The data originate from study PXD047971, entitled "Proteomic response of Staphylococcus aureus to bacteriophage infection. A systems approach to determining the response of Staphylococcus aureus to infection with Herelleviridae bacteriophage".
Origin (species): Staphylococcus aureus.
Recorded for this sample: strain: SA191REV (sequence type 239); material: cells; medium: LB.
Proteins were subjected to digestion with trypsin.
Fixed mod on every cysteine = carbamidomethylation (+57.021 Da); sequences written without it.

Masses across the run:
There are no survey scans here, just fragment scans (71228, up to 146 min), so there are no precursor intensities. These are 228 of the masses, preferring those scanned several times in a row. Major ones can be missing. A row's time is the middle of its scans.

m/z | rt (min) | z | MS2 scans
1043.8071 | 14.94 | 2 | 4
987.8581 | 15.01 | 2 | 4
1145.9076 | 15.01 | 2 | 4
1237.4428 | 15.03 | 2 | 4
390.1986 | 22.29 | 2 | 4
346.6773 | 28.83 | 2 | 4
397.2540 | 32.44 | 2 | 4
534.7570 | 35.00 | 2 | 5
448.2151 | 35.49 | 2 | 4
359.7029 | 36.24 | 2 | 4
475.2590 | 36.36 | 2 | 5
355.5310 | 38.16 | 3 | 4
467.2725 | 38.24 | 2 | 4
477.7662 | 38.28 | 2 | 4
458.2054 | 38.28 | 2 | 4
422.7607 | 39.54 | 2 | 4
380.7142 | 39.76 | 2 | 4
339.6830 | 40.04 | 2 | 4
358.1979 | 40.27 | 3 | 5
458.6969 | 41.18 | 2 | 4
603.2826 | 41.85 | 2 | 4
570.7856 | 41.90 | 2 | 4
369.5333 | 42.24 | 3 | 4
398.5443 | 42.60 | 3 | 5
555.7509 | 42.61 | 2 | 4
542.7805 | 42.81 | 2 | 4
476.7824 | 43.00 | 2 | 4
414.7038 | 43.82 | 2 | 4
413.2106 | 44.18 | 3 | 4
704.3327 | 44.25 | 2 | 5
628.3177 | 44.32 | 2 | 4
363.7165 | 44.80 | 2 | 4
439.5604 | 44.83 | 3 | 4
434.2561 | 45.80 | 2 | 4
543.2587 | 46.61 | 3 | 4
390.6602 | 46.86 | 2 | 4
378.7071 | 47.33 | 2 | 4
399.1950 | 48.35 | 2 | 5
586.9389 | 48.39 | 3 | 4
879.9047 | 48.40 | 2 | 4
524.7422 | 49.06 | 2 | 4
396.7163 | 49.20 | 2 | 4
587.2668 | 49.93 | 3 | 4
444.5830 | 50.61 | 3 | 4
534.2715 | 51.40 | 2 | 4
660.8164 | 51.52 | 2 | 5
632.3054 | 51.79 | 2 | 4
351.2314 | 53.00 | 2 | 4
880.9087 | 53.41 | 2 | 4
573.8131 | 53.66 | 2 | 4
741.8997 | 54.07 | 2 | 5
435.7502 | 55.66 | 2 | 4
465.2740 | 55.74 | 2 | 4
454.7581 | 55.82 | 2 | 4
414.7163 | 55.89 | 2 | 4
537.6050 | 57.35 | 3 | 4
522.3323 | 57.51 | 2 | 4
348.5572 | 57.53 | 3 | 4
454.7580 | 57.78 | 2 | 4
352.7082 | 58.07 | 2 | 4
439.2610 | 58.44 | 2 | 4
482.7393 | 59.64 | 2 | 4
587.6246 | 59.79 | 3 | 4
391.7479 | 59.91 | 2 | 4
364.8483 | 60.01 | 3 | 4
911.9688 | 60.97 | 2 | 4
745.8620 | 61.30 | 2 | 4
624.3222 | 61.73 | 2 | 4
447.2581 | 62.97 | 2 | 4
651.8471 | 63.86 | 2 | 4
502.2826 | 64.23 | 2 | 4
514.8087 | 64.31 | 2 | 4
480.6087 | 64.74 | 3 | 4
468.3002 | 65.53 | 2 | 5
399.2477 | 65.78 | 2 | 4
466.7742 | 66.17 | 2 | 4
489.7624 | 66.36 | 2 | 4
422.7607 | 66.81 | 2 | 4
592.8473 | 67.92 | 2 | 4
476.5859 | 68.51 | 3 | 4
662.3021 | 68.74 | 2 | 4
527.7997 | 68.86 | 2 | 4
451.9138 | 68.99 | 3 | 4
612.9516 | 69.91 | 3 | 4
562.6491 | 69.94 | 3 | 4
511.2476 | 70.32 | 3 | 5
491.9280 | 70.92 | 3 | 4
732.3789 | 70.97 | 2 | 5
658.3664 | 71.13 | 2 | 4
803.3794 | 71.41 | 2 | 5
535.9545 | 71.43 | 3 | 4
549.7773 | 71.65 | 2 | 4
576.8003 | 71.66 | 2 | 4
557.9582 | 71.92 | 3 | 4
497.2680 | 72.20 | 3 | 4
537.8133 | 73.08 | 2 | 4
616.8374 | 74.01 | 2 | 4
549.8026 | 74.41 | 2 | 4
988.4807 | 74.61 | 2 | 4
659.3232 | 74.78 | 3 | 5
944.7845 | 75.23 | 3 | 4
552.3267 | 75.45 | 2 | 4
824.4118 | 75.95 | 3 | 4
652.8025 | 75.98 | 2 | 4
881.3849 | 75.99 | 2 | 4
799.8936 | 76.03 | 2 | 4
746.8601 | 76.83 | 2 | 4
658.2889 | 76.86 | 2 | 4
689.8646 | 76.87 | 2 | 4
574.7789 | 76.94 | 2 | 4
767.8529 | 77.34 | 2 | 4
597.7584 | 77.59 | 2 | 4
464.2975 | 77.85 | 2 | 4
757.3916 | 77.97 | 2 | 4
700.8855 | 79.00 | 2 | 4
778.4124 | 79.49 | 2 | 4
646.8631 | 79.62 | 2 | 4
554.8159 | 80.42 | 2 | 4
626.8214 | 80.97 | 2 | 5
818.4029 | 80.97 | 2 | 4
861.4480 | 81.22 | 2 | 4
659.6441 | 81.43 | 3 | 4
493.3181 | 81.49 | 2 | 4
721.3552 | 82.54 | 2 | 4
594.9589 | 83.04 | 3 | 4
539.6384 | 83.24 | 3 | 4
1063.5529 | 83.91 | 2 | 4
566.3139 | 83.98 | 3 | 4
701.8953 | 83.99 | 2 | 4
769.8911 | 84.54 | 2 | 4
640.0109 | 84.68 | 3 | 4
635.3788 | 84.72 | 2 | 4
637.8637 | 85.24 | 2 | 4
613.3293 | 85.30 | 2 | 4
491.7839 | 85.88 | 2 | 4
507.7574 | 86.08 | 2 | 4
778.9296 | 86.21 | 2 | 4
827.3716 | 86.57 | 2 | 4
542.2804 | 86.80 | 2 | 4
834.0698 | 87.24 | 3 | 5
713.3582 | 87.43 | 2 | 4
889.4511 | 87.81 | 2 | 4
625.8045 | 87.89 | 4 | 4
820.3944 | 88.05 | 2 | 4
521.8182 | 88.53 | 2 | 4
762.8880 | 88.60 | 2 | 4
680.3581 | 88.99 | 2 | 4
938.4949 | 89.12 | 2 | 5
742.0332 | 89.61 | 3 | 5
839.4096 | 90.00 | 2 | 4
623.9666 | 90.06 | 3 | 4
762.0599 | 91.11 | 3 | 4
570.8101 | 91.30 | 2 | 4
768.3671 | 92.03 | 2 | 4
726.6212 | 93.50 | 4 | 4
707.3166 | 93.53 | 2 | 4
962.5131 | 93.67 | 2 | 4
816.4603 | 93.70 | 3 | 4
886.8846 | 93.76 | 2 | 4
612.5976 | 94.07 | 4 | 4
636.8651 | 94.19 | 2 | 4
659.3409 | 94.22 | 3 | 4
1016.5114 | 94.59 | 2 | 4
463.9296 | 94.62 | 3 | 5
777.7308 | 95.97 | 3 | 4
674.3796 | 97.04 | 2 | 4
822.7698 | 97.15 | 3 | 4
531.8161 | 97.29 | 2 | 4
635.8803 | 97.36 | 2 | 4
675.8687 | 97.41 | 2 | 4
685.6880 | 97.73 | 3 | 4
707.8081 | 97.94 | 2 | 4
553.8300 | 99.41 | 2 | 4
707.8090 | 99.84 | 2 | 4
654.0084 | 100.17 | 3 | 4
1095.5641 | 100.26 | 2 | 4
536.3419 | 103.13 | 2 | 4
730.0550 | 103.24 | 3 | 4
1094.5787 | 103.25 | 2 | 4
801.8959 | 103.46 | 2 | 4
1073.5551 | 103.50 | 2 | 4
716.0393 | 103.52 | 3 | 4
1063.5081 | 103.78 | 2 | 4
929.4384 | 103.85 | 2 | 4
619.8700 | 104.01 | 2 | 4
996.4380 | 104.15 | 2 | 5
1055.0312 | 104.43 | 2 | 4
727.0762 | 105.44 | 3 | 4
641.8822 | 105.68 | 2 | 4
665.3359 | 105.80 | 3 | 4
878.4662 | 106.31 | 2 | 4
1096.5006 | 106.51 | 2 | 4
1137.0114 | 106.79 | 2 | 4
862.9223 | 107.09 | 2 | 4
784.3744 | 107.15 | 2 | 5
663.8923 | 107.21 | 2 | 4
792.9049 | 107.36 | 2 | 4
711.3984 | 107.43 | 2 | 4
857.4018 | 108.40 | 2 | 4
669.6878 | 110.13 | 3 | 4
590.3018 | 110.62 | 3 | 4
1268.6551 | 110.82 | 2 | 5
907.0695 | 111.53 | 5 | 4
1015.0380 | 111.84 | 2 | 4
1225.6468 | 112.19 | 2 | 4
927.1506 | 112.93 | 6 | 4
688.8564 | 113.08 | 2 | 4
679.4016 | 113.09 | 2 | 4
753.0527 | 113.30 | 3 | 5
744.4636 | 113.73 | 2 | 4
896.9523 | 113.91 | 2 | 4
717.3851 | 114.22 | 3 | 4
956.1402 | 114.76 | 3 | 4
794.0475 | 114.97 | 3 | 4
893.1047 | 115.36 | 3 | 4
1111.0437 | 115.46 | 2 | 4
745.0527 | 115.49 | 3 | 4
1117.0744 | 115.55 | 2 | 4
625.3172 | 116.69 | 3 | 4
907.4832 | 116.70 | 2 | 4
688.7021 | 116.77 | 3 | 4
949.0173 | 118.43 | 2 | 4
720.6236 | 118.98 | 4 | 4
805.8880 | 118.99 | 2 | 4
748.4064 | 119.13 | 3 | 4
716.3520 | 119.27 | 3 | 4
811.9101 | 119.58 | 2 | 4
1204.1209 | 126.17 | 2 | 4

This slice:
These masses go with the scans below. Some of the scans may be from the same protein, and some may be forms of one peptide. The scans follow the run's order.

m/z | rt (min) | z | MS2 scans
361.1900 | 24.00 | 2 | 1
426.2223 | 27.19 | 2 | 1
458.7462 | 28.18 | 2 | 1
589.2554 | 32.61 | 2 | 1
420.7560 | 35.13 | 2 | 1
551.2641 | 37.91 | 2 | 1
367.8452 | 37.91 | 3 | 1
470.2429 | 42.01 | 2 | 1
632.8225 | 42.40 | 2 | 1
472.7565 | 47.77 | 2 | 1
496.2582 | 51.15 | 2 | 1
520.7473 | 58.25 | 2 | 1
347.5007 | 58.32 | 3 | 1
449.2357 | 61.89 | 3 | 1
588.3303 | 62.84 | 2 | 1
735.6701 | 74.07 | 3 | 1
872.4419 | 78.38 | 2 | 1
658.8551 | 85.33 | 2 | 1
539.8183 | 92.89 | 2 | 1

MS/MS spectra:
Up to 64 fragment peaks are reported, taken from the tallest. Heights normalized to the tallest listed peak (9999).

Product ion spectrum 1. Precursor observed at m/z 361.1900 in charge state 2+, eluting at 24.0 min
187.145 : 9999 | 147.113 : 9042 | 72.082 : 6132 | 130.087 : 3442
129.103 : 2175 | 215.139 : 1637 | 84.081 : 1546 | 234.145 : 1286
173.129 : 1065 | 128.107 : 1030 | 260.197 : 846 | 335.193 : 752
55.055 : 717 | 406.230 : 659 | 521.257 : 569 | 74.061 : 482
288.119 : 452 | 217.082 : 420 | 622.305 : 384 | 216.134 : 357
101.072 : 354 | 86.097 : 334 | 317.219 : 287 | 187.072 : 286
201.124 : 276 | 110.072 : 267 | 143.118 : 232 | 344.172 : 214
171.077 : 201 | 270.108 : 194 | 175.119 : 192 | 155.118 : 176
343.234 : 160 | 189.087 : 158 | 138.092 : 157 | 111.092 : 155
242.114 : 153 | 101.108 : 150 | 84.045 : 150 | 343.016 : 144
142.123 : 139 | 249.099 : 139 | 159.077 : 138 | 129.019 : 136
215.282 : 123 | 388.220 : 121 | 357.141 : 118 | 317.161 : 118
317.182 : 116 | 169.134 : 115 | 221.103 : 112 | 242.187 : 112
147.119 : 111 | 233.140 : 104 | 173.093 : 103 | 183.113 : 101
Fragment matches:
147.113  y(1) +K
234.145  y(2) +S
335.193  y(3) +T
406.230  y(4) +A
521.257  y(5) +D
622.305  y(6) +T
201.124  b(2) +VT
129.103  y(1)-H2O
130.087  y(1)-NH3
216.134  y(2)-H2O
317.182  y(3)-H2O
388.220  y(4)-H2O
183.113  b(2)-H2O
173.129  a(2)
159.077  DA-CO internal
171.077  TS-H2O internal
173.093  AT internal
187.072  DA internal
189.087  TS internal
217.082  TD internal
270.108  TDA-H2O internal
288.119  TDA internal
72.082  Imm-V
74.061  Imm-T
84.081  Imm-K-NH3
101.108  Imm-K
Candidates:
1. VTDATSK, probability 95%

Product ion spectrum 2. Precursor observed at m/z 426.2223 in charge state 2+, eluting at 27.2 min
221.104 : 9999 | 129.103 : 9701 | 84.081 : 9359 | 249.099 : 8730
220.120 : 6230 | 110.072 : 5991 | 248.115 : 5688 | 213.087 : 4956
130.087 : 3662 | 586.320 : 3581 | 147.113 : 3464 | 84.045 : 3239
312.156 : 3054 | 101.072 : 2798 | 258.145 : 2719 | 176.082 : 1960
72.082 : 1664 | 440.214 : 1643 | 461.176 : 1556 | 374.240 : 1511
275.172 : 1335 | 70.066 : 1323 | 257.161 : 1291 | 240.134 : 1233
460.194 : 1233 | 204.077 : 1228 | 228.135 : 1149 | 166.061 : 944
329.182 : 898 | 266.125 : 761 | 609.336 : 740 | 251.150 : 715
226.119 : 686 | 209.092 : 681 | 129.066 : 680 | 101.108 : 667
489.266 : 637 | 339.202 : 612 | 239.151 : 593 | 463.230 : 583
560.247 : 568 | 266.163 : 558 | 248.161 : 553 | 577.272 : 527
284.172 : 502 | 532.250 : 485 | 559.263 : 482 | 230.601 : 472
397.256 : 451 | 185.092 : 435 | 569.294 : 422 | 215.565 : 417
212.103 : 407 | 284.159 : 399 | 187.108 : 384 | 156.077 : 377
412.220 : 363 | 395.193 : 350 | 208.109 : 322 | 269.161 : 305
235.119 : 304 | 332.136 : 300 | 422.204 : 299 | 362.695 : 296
Fragment matches:
147.113  y(1) +K
275.172  y(2) +Q
374.240  y(3) +V
489.266  y(4) +D
586.320  y(5) +P
266.125  b(2) +QH
577.272  b(5) +PDV
129.103  y(1)-H2O
130.087  y(1)-NH3
257.161  y(2)-H2O
258.145  y(2)-NH3
569.294  y(5)-NH3
248.115  b(2)-H2O
249.099  b(2)-NH3
460.194  b(4)-H2O
461.176  b(4)-NH3
230.601  b(4)-H2O^2
559.263  b(5)-H2O
560.247  b(5)-NH3
101.072  a(1)
185.092  PD-CO internal
213.087  PD internal
228.135  VQ internal
235.119  HP internal
312.156  PDV internal
440.214  PDVQ internal
70.066  Imm-P
72.082  Imm-V
84.045  Imm-Q-NH3
84.081  Imm-K-NH3
101.108  Imm-K
110.072  Imm-H
Candidates:
1. QHPDVQK, probability 99%

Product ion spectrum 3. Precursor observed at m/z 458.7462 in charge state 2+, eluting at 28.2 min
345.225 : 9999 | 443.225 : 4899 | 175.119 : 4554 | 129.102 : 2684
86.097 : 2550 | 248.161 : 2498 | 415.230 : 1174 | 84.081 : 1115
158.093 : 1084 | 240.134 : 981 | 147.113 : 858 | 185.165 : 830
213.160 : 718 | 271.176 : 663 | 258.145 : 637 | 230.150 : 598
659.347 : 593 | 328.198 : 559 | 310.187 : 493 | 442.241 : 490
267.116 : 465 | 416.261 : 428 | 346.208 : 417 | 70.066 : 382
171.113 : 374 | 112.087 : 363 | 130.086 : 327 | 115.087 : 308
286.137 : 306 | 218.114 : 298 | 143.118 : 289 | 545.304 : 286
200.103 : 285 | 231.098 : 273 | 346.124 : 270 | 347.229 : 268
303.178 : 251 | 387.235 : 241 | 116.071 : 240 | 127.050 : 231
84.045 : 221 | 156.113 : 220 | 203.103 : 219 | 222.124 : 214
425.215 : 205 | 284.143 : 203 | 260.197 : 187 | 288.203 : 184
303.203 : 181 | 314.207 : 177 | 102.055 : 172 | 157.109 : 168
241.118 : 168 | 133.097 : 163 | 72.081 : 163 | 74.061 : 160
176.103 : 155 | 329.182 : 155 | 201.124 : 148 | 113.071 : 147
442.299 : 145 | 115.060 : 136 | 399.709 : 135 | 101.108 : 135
Fragment matches:
175.119  y(1) +R
303.178  y(2) +Q
416.261  y(3) +I
545.304  y(4) +E
659.347  y(5) +N
258.145  b(2) +EK
157.109  y(1)-H2O
158.093  y(1)-NH3
240.134  b(2)-H2O
241.118  b(2)-NH3
102.055  a(1)
230.150  a(2)
84.045  Imm-E-H2O
84.081  Imm-K-NH3
86.097  Imm-L/I
101.108  Imm-K
112.087  Imm-R-NH3
Candidates:
1. EKNEIQR, probability 98%

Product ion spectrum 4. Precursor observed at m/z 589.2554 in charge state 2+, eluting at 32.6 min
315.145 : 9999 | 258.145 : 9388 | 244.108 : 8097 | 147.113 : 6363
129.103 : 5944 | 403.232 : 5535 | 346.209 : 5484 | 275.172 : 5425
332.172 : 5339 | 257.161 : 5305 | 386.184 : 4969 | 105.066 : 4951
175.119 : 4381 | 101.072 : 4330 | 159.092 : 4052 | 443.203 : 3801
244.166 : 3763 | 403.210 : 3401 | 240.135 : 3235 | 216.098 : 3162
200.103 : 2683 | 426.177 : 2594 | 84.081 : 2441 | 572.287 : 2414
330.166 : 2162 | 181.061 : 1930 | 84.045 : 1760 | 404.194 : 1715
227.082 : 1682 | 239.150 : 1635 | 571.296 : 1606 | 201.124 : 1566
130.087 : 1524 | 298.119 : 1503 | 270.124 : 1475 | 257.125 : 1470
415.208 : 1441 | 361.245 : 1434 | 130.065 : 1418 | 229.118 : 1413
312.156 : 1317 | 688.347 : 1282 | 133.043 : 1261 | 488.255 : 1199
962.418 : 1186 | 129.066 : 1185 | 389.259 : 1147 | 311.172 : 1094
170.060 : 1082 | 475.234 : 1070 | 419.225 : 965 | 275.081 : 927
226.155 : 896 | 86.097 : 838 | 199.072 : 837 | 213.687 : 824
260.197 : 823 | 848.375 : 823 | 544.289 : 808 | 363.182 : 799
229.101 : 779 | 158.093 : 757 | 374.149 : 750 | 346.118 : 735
Fragment matches:
147.113  y(1) +K
244.166  y(2) +P
404.194  y(3) +C
475.234  y(4) +A
688.347  y(6) +VN
848.375  y(7) +C
962.418  y(8) +N
216.098  b(2) +SQ
129.103  y(1)-H2O
130.087  y(1)-NH3
226.155  y(2)-H2O
386.184  y(3)-H2O
199.072  b(2)-NH3
84.045  Imm-Q-NH3
84.081  Imm-K-NH3
101.072  Imm-Q
133.043  Imm-C(cam)
Candidates:
1. SQNCVNACPK, probability 90%

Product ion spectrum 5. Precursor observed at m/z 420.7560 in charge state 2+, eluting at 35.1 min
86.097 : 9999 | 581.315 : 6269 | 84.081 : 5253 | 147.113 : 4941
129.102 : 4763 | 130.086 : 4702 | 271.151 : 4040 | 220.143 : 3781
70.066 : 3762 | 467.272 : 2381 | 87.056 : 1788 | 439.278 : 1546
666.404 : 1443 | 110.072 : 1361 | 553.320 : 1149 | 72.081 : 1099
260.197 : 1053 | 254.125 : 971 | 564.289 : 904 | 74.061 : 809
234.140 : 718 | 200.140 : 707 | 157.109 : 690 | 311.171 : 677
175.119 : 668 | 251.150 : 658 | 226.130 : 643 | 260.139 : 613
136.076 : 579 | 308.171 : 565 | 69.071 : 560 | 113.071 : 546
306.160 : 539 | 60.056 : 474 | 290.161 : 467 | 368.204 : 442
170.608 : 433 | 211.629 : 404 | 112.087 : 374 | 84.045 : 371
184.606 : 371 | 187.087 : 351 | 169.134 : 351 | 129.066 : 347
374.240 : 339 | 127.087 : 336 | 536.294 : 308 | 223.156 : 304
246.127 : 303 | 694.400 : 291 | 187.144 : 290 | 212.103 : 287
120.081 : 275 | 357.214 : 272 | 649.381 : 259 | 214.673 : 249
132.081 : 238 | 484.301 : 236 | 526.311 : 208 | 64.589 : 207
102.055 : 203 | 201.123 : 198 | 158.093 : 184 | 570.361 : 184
Fragment matches:
147.113  y(1) +K
260.197  y(2) +I
374.240  y(3) +N
570.361  y(5) +PV
271.151  b(2) +RN
368.204  b(3) +P
467.272  b(4) +V
234.140  b(4)^2
581.315  b(5) +N
694.400  b(6) +I
129.102  y(1)-H2O
130.086  y(1)-NH3
357.214  y(3)-NH3
254.125  b(2)-NH3
564.289  b(5)-NH3
439.278  a(4)
553.320  a(5)
666.404  a(6)
212.103  NP internal
311.171  NPV internal
70.066  Imm-P
72.081  Imm-V
84.081  Imm-K-NH3
86.097  Imm-L/I
87.056  Imm-N
112.087  Imm-R-NH3
Candidates:
1. RNPVNIK, probability 99%

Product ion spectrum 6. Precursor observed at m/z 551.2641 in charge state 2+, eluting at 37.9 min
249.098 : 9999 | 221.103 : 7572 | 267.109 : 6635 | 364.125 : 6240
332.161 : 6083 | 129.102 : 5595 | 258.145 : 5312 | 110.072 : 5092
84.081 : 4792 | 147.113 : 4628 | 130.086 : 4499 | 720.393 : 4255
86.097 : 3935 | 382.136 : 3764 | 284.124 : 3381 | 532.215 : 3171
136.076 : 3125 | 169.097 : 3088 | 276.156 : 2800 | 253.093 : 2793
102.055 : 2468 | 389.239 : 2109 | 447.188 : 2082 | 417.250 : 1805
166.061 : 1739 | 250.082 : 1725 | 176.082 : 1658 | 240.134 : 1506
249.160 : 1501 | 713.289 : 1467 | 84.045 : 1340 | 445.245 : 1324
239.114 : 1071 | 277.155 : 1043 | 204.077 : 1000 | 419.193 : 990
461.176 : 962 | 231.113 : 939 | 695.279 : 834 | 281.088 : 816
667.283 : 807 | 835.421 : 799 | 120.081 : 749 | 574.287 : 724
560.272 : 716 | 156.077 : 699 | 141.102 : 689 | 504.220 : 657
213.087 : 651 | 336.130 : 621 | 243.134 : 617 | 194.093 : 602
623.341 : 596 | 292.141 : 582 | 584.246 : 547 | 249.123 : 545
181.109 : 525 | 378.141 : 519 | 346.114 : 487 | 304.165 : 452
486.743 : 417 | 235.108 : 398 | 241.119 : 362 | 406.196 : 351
Fragment matches:
147.113  y(1) +K
276.156  y(2) +E
389.239  y(3) +I
623.341  y(5) +AY
720.393  y(6) +P
835.421  y(7) +D
486.743  y(8)^2 +H
267.109  b(2) +EH
382.136  b(3) +D
713.289  b(6) +PAY
129.102  y(1)-H2O
130.086  y(1)-NH3
258.145  y(2)-H2O
249.098  b(2)-H2O
364.125  b(3)-H2O
461.176  b(4)-H2O
532.215  b(5)-H2O
695.279  b(6)-H2O
102.055  a(1)
239.114  a(2)
141.102  PA-CO internal
169.097  PA internal
213.087  DP internal
235.108  AY internal
243.134  IE internal
249.160  YI-CO internal
253.093  HD internal
277.155  YI internal
284.124  DPA internal
332.161  PAY internal
406.196  YIE internal
445.245  PAYI internal
447.188  DPAY internal
574.287  PAYIE internal
84.045  Imm-E-H2O
84.081  Imm-K-NH3
86.097  Imm-L/I
110.072  Imm-H
136.076  Imm-Y
Candidates:
1. EHDPAYIEK, probability 99%

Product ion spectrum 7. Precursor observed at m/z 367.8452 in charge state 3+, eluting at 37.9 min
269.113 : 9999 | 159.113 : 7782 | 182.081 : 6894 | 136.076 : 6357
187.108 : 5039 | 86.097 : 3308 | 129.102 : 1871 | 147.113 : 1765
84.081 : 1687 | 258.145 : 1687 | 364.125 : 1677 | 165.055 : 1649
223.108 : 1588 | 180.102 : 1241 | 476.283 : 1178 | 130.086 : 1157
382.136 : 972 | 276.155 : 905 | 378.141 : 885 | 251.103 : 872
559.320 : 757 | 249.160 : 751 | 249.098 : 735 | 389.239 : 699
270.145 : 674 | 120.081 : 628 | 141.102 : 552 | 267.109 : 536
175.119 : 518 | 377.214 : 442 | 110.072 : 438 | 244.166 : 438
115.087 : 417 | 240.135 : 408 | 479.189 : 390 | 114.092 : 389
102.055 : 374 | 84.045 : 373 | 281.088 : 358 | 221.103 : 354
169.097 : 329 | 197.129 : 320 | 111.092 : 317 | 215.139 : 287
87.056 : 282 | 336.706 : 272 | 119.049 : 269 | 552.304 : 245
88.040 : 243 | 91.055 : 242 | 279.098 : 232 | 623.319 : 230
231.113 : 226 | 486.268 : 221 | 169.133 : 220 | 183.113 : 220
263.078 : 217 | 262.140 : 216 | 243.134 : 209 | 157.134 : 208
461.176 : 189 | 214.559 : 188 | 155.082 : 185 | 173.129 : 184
Same neutral mass as scan 6, at another charge and at about the same time. The peaks in common include scan 6's b(2), b(3), y(1), y(2) and y(3).
Fragment matches:
147.113  y(1) +K
276.155  y(2) +E
389.239  y(3) +I
552.304  y(4) +Y
267.109  b(2) +EH
382.136  b(3) +D
479.189  b(4) +P
129.102  y(1)-H2O
130.086  y(1)-NH3
258.145  y(2)-H2O
249.098  b(2)-H2O
364.125  b(3)-H2O
461.176  b(4)-H2O
102.055  a(1)
84.045  Imm-E-H2O
84.081  Imm-K-NH3
86.097  Imm-L/I
88.040  Imm-D
110.072  Imm-H
136.076  Imm-Y
Candidates:
1. EHDPAYIEK, probability 99%

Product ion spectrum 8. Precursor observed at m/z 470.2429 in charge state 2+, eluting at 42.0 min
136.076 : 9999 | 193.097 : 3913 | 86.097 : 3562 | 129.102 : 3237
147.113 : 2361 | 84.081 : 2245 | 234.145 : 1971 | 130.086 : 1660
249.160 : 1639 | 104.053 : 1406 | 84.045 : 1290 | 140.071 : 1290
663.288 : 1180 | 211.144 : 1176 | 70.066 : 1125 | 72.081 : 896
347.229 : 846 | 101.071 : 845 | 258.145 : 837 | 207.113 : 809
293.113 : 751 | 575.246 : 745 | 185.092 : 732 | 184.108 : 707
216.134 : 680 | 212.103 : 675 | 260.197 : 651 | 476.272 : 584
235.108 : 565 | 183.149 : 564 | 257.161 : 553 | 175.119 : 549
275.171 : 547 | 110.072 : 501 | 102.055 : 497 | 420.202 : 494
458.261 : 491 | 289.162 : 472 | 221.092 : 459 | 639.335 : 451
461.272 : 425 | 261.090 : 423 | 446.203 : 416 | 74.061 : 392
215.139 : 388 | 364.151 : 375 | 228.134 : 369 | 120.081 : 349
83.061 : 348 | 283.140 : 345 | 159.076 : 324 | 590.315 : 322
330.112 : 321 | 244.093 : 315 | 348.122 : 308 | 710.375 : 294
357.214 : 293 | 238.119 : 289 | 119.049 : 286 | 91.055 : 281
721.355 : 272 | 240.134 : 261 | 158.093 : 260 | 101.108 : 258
Fragment matches:
147.113  y(1) +K
234.145  y(2) +S
347.229  y(3) +L
476.272  y(4) +E
639.335  y(5) +Y
710.375  y(6) +A
129.102  y(1)-H2O
130.086  y(1)-NH3
216.134  y(2)-H2O
458.261  y(4)-H2O
212.103  b(2)-H2O
283.140  b(3)-H2O
446.203  b(4)-H2O
575.246  b(5)-H2O
101.071  a(1)
207.113  AY-CO internal
235.108  AY internal
293.113  YE internal
364.151  AYE internal
74.061  Imm-T
84.045  Imm-E-H2O
84.081  Imm-K-NH3
86.097  Imm-L/I
101.108  Imm-K
102.055  Imm-E
136.076  Imm-Y
Candidates:
1. QTAYELSK, probability 99%

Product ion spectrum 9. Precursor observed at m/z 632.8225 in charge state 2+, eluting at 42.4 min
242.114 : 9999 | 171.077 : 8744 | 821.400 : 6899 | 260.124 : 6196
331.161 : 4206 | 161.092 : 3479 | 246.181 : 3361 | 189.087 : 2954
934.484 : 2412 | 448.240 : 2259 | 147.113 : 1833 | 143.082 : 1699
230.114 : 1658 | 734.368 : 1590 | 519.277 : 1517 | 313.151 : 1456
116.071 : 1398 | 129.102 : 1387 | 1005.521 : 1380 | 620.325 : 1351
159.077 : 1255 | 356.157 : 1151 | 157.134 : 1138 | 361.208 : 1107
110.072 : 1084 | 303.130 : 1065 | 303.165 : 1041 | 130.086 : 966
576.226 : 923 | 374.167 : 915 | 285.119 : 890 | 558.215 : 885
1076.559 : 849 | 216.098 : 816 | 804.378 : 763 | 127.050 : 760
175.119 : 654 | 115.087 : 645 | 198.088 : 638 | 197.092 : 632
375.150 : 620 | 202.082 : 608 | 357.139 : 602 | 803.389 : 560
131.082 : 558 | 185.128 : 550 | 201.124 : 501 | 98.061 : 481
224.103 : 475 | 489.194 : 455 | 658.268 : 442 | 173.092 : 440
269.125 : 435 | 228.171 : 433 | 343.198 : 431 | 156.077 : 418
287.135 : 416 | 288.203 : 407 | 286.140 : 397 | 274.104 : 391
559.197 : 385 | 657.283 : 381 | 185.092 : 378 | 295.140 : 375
Fragment matches:
147.113  y(1) +K
246.181  y(2) +V
361.208  y(3) +D
448.240  y(4) +S
519.277  y(5) +A
620.325  y(6) +T
734.368  y(7) +N
821.400  y(8) +S
934.484  y(9) +I
1005.521  y(10) +A
1076.559  y(11) +A
189.087  b(2) +TS
260.124  b(3) +A
331.161  b(4) +A
129.102  y(1)-H2O
130.086  y(1)-NH3
228.171  y(2)-H2O
343.198  y(3)-H2O
803.389  y(8)-H2O
804.378  y(8)-NH3
171.077  b(2)-H2O
242.114  b(3)-H2O
313.151  b(4)-H2O
161.092  a(2)
303.165  a(4)
115.087  AA-CO internal
131.082  SA-CO internal
143.082  AA internal
157.134  AI-CO internal
159.077  SA internal
173.092  TA internal
185.128  AI internal
198.088  NT-H2O internal
201.124  IS internal
202.082  SN internal
216.098  NT internal
230.114  SAA internal
269.125  NTA-H2O internal
274.104  ASD internal
285.119  SNT-H2O internal
287.135  NTA internal
303.130  SNT internal
374.167  SNTA internal
375.150  TASD internal
Candidates:
1. TSAAISNTASDVK, probability 99%

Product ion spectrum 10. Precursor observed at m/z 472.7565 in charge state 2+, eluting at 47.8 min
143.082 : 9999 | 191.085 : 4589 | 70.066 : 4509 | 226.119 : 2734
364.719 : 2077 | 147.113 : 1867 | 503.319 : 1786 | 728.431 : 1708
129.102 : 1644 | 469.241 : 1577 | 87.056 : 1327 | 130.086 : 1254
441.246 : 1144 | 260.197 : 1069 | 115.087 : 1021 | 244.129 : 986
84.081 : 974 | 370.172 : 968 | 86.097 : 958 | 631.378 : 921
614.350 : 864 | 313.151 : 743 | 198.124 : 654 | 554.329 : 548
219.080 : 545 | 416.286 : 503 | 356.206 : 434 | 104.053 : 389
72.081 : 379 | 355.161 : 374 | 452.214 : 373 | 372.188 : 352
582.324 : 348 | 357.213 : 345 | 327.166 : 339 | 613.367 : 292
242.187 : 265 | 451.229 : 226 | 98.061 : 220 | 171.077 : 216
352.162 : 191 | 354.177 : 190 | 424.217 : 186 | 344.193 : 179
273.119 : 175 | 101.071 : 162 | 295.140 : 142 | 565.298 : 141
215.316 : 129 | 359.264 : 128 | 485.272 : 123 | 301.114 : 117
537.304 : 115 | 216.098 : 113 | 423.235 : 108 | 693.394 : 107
Fragment matches:
147.113  y(1) +K
313.151  b(3) +TPN
441.246  b(4) +K
554.329  b(5) +L
129.102  y(1)-H2O
130.086  y(1)-NH3
614.350  y(5)-H2O
295.140  b(3)-H2O
423.235  b(4)-H2O
424.217  b(4)-NH3
537.304  b(5)-NH3
357.213  KLD internal
70.066  Imm-P
84.081  Imm-K-NH3
86.097  Imm-L/I
87.056  Imm-N
Candidates:
1. TPNKLDEK, probability 95%

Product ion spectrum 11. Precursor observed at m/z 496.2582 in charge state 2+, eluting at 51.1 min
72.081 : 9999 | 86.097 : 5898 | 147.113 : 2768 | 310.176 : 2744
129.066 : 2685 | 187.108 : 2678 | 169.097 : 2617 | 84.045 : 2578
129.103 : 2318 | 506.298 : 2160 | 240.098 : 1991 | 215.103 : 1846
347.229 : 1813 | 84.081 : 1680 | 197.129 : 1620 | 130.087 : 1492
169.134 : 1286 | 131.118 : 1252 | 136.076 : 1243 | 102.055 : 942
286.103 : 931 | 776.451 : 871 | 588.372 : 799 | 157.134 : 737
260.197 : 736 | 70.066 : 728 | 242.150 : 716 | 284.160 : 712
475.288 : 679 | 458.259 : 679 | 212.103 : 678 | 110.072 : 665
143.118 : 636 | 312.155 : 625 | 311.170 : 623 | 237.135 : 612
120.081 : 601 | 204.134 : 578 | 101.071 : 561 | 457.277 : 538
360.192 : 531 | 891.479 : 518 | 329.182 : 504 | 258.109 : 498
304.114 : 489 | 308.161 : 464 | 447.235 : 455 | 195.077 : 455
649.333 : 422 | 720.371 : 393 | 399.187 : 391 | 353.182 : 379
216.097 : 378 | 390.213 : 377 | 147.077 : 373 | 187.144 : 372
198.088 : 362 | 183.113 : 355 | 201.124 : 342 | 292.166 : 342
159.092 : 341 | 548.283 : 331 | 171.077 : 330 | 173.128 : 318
Fragment matches:
147.113  y(1) +K
310.176  y(2) +Y
506.298  y(4) +PV
258.109  b(2) +EQ
129.103  y(1)-H2O
130.087  y(1)-NH3
292.166  y(2)-H2O
240.098  b(2)-H2O
353.182  b(3)-H2O
102.055  a(1)
169.134  PV-CO internal
197.129  PV internal
242.150  QL internal
312.155  DPV internal
360.192  PVY internal
70.066  Imm-P
72.081  Imm-V
84.045  Imm-E-H2O
84.081  Imm-K-NH3
86.097  Imm-L/I
101.071  Imm-Q
136.076  Imm-Y
Candidates:
1. EQLDPVYK, probability 99%
Likely interfering peptide: VDSTLQSLK, 2+, precursor 495.78. Ions: b(2) 215.103, y(2) 260.197, y(3) 347.229, y(4) 475.288, y(5) 588.372, y(7) 776.451, y(8) 891.479

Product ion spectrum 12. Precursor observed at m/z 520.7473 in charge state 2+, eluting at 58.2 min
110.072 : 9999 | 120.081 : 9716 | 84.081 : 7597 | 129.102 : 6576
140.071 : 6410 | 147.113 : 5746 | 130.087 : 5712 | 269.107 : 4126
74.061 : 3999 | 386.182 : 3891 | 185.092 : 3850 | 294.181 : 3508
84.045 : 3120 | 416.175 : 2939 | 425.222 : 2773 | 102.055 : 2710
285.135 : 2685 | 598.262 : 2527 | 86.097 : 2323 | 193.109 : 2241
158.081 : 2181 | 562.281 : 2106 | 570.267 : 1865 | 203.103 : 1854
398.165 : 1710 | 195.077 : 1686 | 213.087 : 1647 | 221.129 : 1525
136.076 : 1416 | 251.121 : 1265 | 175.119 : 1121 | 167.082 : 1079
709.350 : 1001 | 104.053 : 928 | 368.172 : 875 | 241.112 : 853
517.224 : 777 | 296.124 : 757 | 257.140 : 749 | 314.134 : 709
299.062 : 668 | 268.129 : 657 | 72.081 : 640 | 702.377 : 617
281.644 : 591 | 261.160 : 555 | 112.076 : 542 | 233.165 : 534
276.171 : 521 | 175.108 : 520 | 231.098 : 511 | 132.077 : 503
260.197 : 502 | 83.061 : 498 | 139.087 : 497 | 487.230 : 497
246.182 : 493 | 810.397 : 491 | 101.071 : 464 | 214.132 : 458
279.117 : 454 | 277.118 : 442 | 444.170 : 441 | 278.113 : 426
Fragment matches:
147.113  y(1) +K
294.181  y(2) +F
425.222  y(3) +M
562.281  y(4) +H
281.644  y(4)^2
709.350  y(5) +F
810.397  y(6) +T
231.098  b(2) +ET
129.102  y(1)-H2O
130.087  y(1)-NH3
276.171  y(2)-H2O
213.087  b(2)-H2O
314.134  b(3)-H2O
598.262  b(5)-H2O
102.055  a(1)
203.103  a(2)
241.112  HM-CO internal
251.121  MF-CO internal
257.140  FH-CO internal
269.107  HM internal
279.117  MF internal
285.135  FH internal
368.172  TFH-H2O internal
386.182  TFH internal
416.175  FHM internal
487.230  TTFH internal
517.224  TFHM internal
74.061  Imm-T
84.045  Imm-E-H2O
84.081  Imm-K-NH3
104.053  Imm-M
110.072  Imm-H
120.081  Imm-F
Candidates:
1. ETTFHMFK, probability 99%

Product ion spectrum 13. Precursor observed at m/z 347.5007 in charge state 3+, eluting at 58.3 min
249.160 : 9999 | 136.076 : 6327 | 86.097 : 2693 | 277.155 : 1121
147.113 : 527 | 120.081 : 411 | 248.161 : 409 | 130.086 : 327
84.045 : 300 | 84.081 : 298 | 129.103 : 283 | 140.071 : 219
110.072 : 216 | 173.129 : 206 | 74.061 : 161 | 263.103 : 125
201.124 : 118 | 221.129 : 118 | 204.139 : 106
Fragment matches:
147.113  y(1) +K
74.061  y(1)^2
129.103  y(1)-H2O
130.086  y(1)-NH3
277.155  y(2)-NH3
84.045  Imm-E-H2O
84.081  Imm-K-NH3
110.072  Imm-H
120.081  Imm-F
Candidates:
1. ETTFHMFK, probability 60%
2. something else, probability 40%

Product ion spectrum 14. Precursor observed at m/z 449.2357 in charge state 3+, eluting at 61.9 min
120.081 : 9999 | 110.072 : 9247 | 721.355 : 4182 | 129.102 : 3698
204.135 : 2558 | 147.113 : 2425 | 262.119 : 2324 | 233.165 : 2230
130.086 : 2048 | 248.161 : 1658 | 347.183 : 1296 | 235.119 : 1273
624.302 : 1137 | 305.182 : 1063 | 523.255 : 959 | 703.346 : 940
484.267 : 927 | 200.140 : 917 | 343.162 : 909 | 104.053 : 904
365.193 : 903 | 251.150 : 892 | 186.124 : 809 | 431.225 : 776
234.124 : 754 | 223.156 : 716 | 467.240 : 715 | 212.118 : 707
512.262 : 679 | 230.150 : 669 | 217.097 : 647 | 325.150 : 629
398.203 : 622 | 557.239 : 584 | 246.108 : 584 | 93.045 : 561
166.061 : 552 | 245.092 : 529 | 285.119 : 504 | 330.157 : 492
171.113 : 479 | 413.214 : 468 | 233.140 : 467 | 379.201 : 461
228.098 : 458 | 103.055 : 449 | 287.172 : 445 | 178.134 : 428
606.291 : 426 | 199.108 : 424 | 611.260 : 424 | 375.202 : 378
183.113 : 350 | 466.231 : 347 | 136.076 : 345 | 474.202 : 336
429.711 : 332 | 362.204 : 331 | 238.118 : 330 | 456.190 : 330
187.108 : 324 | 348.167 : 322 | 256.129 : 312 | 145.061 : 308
Fragment matches:
147.113  y(1) +K
248.161  y(2) +T
379.201  y(3) +M
466.231  y(4) +S
523.255  y(5) +G
624.302  y(6) +T
721.355  y(7) +P
429.711  y(8)^2 +H
375.202  b(3) +LFN
129.102  y(1)-H2O
130.086  y(1)-NH3
230.150  y(2)-H2O
606.291  y(6)-H2O
703.346  y(7)-H2O
233.165  a(2)
145.061  GS internal
171.113  PT-CO internal
199.108  PT internal
223.156  LH-CO internal
228.098  TGS-H2O internal
234.124  FN-CO internal
235.119  HP internal
238.118  PTG-H2O internal
246.108  TGS internal
251.150  LH internal
256.129  PTG internal
262.119  FN internal
343.162  PTGS internal
365.193  NLH internal
474.202  PTGSM internal
512.262  FNLH internal
104.053  Imm-M
110.072  Imm-H
120.081  Imm-F
Candidates:
1. LFNLHPTGSMTK, probability 99%

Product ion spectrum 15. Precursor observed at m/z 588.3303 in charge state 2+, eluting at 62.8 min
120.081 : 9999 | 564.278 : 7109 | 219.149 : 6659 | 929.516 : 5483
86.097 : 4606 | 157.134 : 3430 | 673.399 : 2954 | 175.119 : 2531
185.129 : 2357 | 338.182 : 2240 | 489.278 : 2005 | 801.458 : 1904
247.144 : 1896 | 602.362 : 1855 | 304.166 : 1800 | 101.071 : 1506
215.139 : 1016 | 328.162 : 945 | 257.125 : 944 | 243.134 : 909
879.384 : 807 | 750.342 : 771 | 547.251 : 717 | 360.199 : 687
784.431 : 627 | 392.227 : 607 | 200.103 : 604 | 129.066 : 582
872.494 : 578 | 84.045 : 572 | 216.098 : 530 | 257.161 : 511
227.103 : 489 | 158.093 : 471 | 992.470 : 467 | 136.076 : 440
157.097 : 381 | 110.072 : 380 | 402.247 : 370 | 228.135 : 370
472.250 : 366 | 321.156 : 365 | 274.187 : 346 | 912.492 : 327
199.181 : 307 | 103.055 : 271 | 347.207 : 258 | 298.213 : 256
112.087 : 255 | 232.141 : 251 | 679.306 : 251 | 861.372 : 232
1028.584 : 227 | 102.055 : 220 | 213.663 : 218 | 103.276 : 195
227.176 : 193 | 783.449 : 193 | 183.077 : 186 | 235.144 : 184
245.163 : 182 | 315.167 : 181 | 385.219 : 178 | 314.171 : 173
Fragment matches:
175.119  y(1) +R
274.187  y(2) +V
402.247  y(3) +Q
489.278  y(4) +S
602.362  y(5) +I
673.399  y(6) +A
801.458  y(7) +Q
872.494  y(8) +A
929.516  y(9) +G
1028.584  y(10) +V
247.144  b(2) +FV
304.166  b(3) +G
158.093  y(1)-NH3
257.161  y(2)-NH3
385.219  y(3)-NH3
472.250  y(4)-NH3
783.449  y(7)-H2O
784.431  y(7)-NH3
392.227  y(7)-H2O^2
912.492  y(9)-NH3
219.149  a(2)
129.066  GA internal
157.097  VG internal
200.103  AQ internal
216.098  SQ internal
228.135  QV internal
257.125  GAQ internal
315.167  SQV internal
328.162  GAQA internal
84.045  Imm-Q-NH3
86.097  Imm-L/I
101.071  Imm-Q
112.087  Imm-R-NH3
120.081  Imm-F
Candidates:
1. FVGAQAISQVR, probability 99%
Likely interfering peptide: ALLEADPEYR, 2+, precursor 588.80. Ions: b(2) 185.129, b(3) 298.213, y(2) 338.182, y(4) 564.278, y(5) 679.306, y(6) 750.342, y(7) 879.384, y(8) 992.470

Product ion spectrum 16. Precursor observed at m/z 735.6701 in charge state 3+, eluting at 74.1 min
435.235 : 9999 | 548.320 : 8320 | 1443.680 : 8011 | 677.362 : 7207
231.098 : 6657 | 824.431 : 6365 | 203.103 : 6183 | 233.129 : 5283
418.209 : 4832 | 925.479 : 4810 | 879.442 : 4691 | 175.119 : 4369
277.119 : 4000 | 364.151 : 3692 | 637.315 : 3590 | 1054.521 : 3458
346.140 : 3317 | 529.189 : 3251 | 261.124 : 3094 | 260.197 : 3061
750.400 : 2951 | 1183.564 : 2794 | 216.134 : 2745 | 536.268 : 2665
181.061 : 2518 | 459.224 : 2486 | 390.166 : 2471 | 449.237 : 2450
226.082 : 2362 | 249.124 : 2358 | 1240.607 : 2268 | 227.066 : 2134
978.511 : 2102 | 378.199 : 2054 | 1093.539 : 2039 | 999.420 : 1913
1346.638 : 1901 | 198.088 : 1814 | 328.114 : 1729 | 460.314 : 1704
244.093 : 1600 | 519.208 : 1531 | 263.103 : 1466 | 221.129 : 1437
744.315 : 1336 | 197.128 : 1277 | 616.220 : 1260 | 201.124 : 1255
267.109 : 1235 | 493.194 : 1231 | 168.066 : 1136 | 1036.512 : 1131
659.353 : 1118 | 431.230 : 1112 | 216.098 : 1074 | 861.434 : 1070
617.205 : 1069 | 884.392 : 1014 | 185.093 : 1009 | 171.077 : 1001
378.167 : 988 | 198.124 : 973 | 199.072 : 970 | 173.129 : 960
Fragment matches:
175.119  y(1) +R
435.235  y(3) +PY
548.320  y(4) +I
677.362  y(5) +E
824.431  y(6) +F
925.479  y(7) +T
1054.521  y(8) +E
1183.564  y(9) +E
1346.638  y(10) +Y
1443.680  y(11) +P
244.093  b(2) +QD
418.209  y(3)-NH3
659.353  y(5)-H2O
1036.512  y(8)-H2O
226.082  b(2)-H2O
227.066  b(2)-NH3
328.114  b(3)-NH3
529.189  b(5)-H2O
616.220  b(6)-H2O
617.205  b(6)-NH3
744.315  b(7)-H2O
216.098  a(2)
198.124  SK-H2O internal
216.134  SK internal
221.129  TF-CO internal
233.129  PY-CO internal
249.124  TF internal
261.124  PY internal
277.119  FE internal
390.166  PYE internal
519.208  PYEE internal
Candidates:
1. QDTSDSKPYEETFEIPYR, probability 99%
Likely interfering peptide: TEFDVELTSAGSSK, 2+, precursor 735.85. Ions: b(2) 231.098, b(3) 378.167, y(4) 378.199, y(5) 449.237, b(4) 493.194, y(6) 536.268, y(7) 637.315, y(8) 750.400, y(9) 879.442, y(10) 978.511, y(11) 1093.539, y(12) 1240.607

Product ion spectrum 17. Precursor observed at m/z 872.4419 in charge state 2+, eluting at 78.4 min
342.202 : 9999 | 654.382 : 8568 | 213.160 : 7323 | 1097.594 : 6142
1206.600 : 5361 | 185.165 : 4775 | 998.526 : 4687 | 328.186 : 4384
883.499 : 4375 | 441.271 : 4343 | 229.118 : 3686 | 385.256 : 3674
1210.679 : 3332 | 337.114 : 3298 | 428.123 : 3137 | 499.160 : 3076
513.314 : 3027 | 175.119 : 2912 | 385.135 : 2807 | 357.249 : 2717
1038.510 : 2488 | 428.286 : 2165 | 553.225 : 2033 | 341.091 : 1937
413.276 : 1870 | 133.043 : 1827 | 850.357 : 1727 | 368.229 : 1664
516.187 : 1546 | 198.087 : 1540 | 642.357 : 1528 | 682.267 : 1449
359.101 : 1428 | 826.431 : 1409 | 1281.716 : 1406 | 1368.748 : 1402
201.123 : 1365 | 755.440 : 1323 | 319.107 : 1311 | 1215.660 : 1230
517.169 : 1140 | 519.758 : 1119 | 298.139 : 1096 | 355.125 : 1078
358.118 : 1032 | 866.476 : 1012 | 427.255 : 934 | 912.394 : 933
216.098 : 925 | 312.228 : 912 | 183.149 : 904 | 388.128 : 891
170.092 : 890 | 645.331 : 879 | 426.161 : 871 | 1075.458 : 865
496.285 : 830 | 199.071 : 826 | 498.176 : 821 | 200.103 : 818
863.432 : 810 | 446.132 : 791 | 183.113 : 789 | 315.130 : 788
Fragment matches:
175.119  y(1) +R
385.256  y(3) +PI
513.314  y(4) +Q
642.357  y(5) +E
755.440  y(6) +L
883.499  y(7) +Q
998.526  y(8) +D
1097.594  y(9) +V
1210.679  y(10) +I
1281.716  y(11) +A
1368.748  y(12) +S
216.098  b(2) +QS
368.229  y(3)-NH3
496.285  y(4)-NH3
866.476  y(7)-NH3
198.087  b(2)-H2O
199.071  b(2)-NH3
358.118  b(3)-H2O
359.101  b(3)-NH3
446.132  b(4)-NH3
516.187  b(5)-H2O
517.169  b(5)-NH3
863.432  parent-H2O^2
319.107  CSA internal
328.186  IVD internal
133.043  Imm-C(cam)
Candidates:
1. QSCSAIVDQLEQPIR, probability 99%

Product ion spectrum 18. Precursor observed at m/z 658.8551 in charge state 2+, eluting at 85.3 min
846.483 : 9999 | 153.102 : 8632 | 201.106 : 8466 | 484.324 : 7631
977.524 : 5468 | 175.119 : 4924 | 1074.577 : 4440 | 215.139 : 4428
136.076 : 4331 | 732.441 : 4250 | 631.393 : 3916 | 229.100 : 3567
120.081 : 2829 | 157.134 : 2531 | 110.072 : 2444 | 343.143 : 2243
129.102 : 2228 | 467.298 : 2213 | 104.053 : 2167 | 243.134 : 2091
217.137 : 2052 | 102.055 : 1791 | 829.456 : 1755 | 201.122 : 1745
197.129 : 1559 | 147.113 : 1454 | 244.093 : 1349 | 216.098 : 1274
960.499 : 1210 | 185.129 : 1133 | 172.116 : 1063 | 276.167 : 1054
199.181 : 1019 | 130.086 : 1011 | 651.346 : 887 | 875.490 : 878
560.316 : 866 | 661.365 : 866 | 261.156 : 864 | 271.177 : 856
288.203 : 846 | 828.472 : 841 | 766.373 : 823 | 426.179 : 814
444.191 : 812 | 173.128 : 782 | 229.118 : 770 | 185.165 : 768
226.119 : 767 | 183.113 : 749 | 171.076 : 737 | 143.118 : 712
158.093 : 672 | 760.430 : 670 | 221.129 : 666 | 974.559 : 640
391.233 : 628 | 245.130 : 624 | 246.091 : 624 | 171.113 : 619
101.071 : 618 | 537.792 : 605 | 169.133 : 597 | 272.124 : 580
Fragment matches:
175.119  y(1) +R
288.203  y(2) +I
484.324  y(4) +PV
631.393  y(5) +F
732.441  y(6) +T
846.483  y(7) +N
977.524  y(8) +M
1074.577  y(9) +P
537.792  y(9)^2
243.134  b(2) +LE
158.093  y(1)-NH3
271.177  y(2)-NH3
467.298  y(4)-NH3
828.472  y(7)-H2O
829.456  y(7)-NH3
960.499  y(8)-NH3
215.139  a(2)
169.133  PV-CO internal
197.129  PV internal
201.106  PM-CO internal
216.098  NT internal
229.100  PM internal
245.130  FP internal
246.091  MN internal
343.143  PMN internal
444.191  PMNT internal
102.055  Imm-E
104.053  Imm-M
120.081  Imm-F
Candidates:
1. LEPMNTFPVIR, probability 99%

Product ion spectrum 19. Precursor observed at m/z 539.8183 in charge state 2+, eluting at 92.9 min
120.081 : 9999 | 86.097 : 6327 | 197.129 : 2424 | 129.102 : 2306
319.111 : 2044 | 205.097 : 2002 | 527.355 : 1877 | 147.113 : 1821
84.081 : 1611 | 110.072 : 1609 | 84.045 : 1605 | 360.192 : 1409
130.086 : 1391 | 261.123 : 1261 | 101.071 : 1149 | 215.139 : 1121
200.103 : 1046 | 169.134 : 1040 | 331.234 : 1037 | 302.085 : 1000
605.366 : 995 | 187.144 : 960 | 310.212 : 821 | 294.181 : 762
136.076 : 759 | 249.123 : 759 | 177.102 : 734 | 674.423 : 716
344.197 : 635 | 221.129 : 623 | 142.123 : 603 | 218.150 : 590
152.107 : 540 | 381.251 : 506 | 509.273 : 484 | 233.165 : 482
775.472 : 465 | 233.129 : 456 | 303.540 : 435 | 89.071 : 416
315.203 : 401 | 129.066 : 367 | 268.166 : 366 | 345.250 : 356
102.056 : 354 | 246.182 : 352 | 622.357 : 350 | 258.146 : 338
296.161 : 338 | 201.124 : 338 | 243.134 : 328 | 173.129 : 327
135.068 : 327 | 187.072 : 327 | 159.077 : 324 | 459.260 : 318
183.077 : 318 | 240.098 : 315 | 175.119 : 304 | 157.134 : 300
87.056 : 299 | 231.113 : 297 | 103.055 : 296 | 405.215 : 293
Fragment matches:
147.113  y(1) +K
218.150  y(2) +A
331.234  y(3) +L
527.355  y(5) +PV
674.423  y(6) +F
775.472  y(7) +T
205.097  b(2) +FG
405.215  b(4) +VT
129.102  y(1)-H2O
130.086  y(1)-NH3
201.124  y(2)-NH3
177.102  a(2)
169.134  PV-CO internal
197.129  PV internal
221.129  TF-CO internal
231.113  TF-H2O internal
249.123  TF internal
258.146  GVT internal
310.212  PVL internal
344.197  FPV internal
381.251  PVLA internal
84.081  Imm-K-NH3
86.097  Imm-L/I
120.081  Imm-F
Candidates:
1. FGVTFPVLAK, probability 99%

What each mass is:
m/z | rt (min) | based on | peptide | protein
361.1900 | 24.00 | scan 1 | VTDATSK | Uncharacterized protein (A0A2C9TX52)
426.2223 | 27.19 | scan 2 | QHPDVQK | Uncharacterized protein (A0A2C9TX52)
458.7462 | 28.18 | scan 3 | EKNEIQR | Uncharacterized protein (A0A2C9TX52)
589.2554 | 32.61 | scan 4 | SQNCVNACPK | frdB
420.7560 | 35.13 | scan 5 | RNPVNIK | frdB
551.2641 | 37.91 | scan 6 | EHDPAYIEK | Uncharacterized protein (A0A2C9TX52)
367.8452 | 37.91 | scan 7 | EHDPAYIEK | Uncharacterized protein (A0A2C9TX52)
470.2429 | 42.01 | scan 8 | QTAYELSK | frdB
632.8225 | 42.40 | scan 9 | TSAAISNTASDVK | Uncharacterized protein (A0A2C9TX52)
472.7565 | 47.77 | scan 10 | TPNKLDEK | Uncharacterized protein (A0A2C9TX52)
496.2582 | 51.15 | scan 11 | EQLDPVYK | YlxR family protein (A0A6G4IU51)
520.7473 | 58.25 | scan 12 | ETTFHMFK | frdB
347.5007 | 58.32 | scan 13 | ETTFHMFK (uncertain) | frdB, if the peptide is right
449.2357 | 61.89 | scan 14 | LFNLHPTGSMTK | frdB
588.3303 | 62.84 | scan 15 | FVGAQAISQVR | frdB
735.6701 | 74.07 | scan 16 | QDTSDSKPYEETFEIPYR | frdB
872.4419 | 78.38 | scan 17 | QSCSAIVDQLEQPIR | frdB
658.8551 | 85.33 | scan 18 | LEPMNTFPVIR | frdB
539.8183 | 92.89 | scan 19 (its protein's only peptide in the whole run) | FGVTFPVLAK | Glutathione peroxidase (A0A5S9I553) (rests on one peptide)

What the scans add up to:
- Scans 1, 2, 3, 6, 7, 9 and 10: 6 peptides of Uncharacterized protein (ACR79_05830, A0A2C9TX52). These scans cover residues 30-43, 48-60, 82-90, 126-132 and 149-156 of its 227 residues.
- Scans 4, 5, 8, 12, 14, 15, 16, 17 and 18: 9 peptides of succinate dehydrogenase (frdB, A0A166EPC4). These scans cover residues 30-47, 61-67, 98-123, 163-170, 190-212, 231-240 and 254-261 of its 271 residues. Scan 13 may belong here too.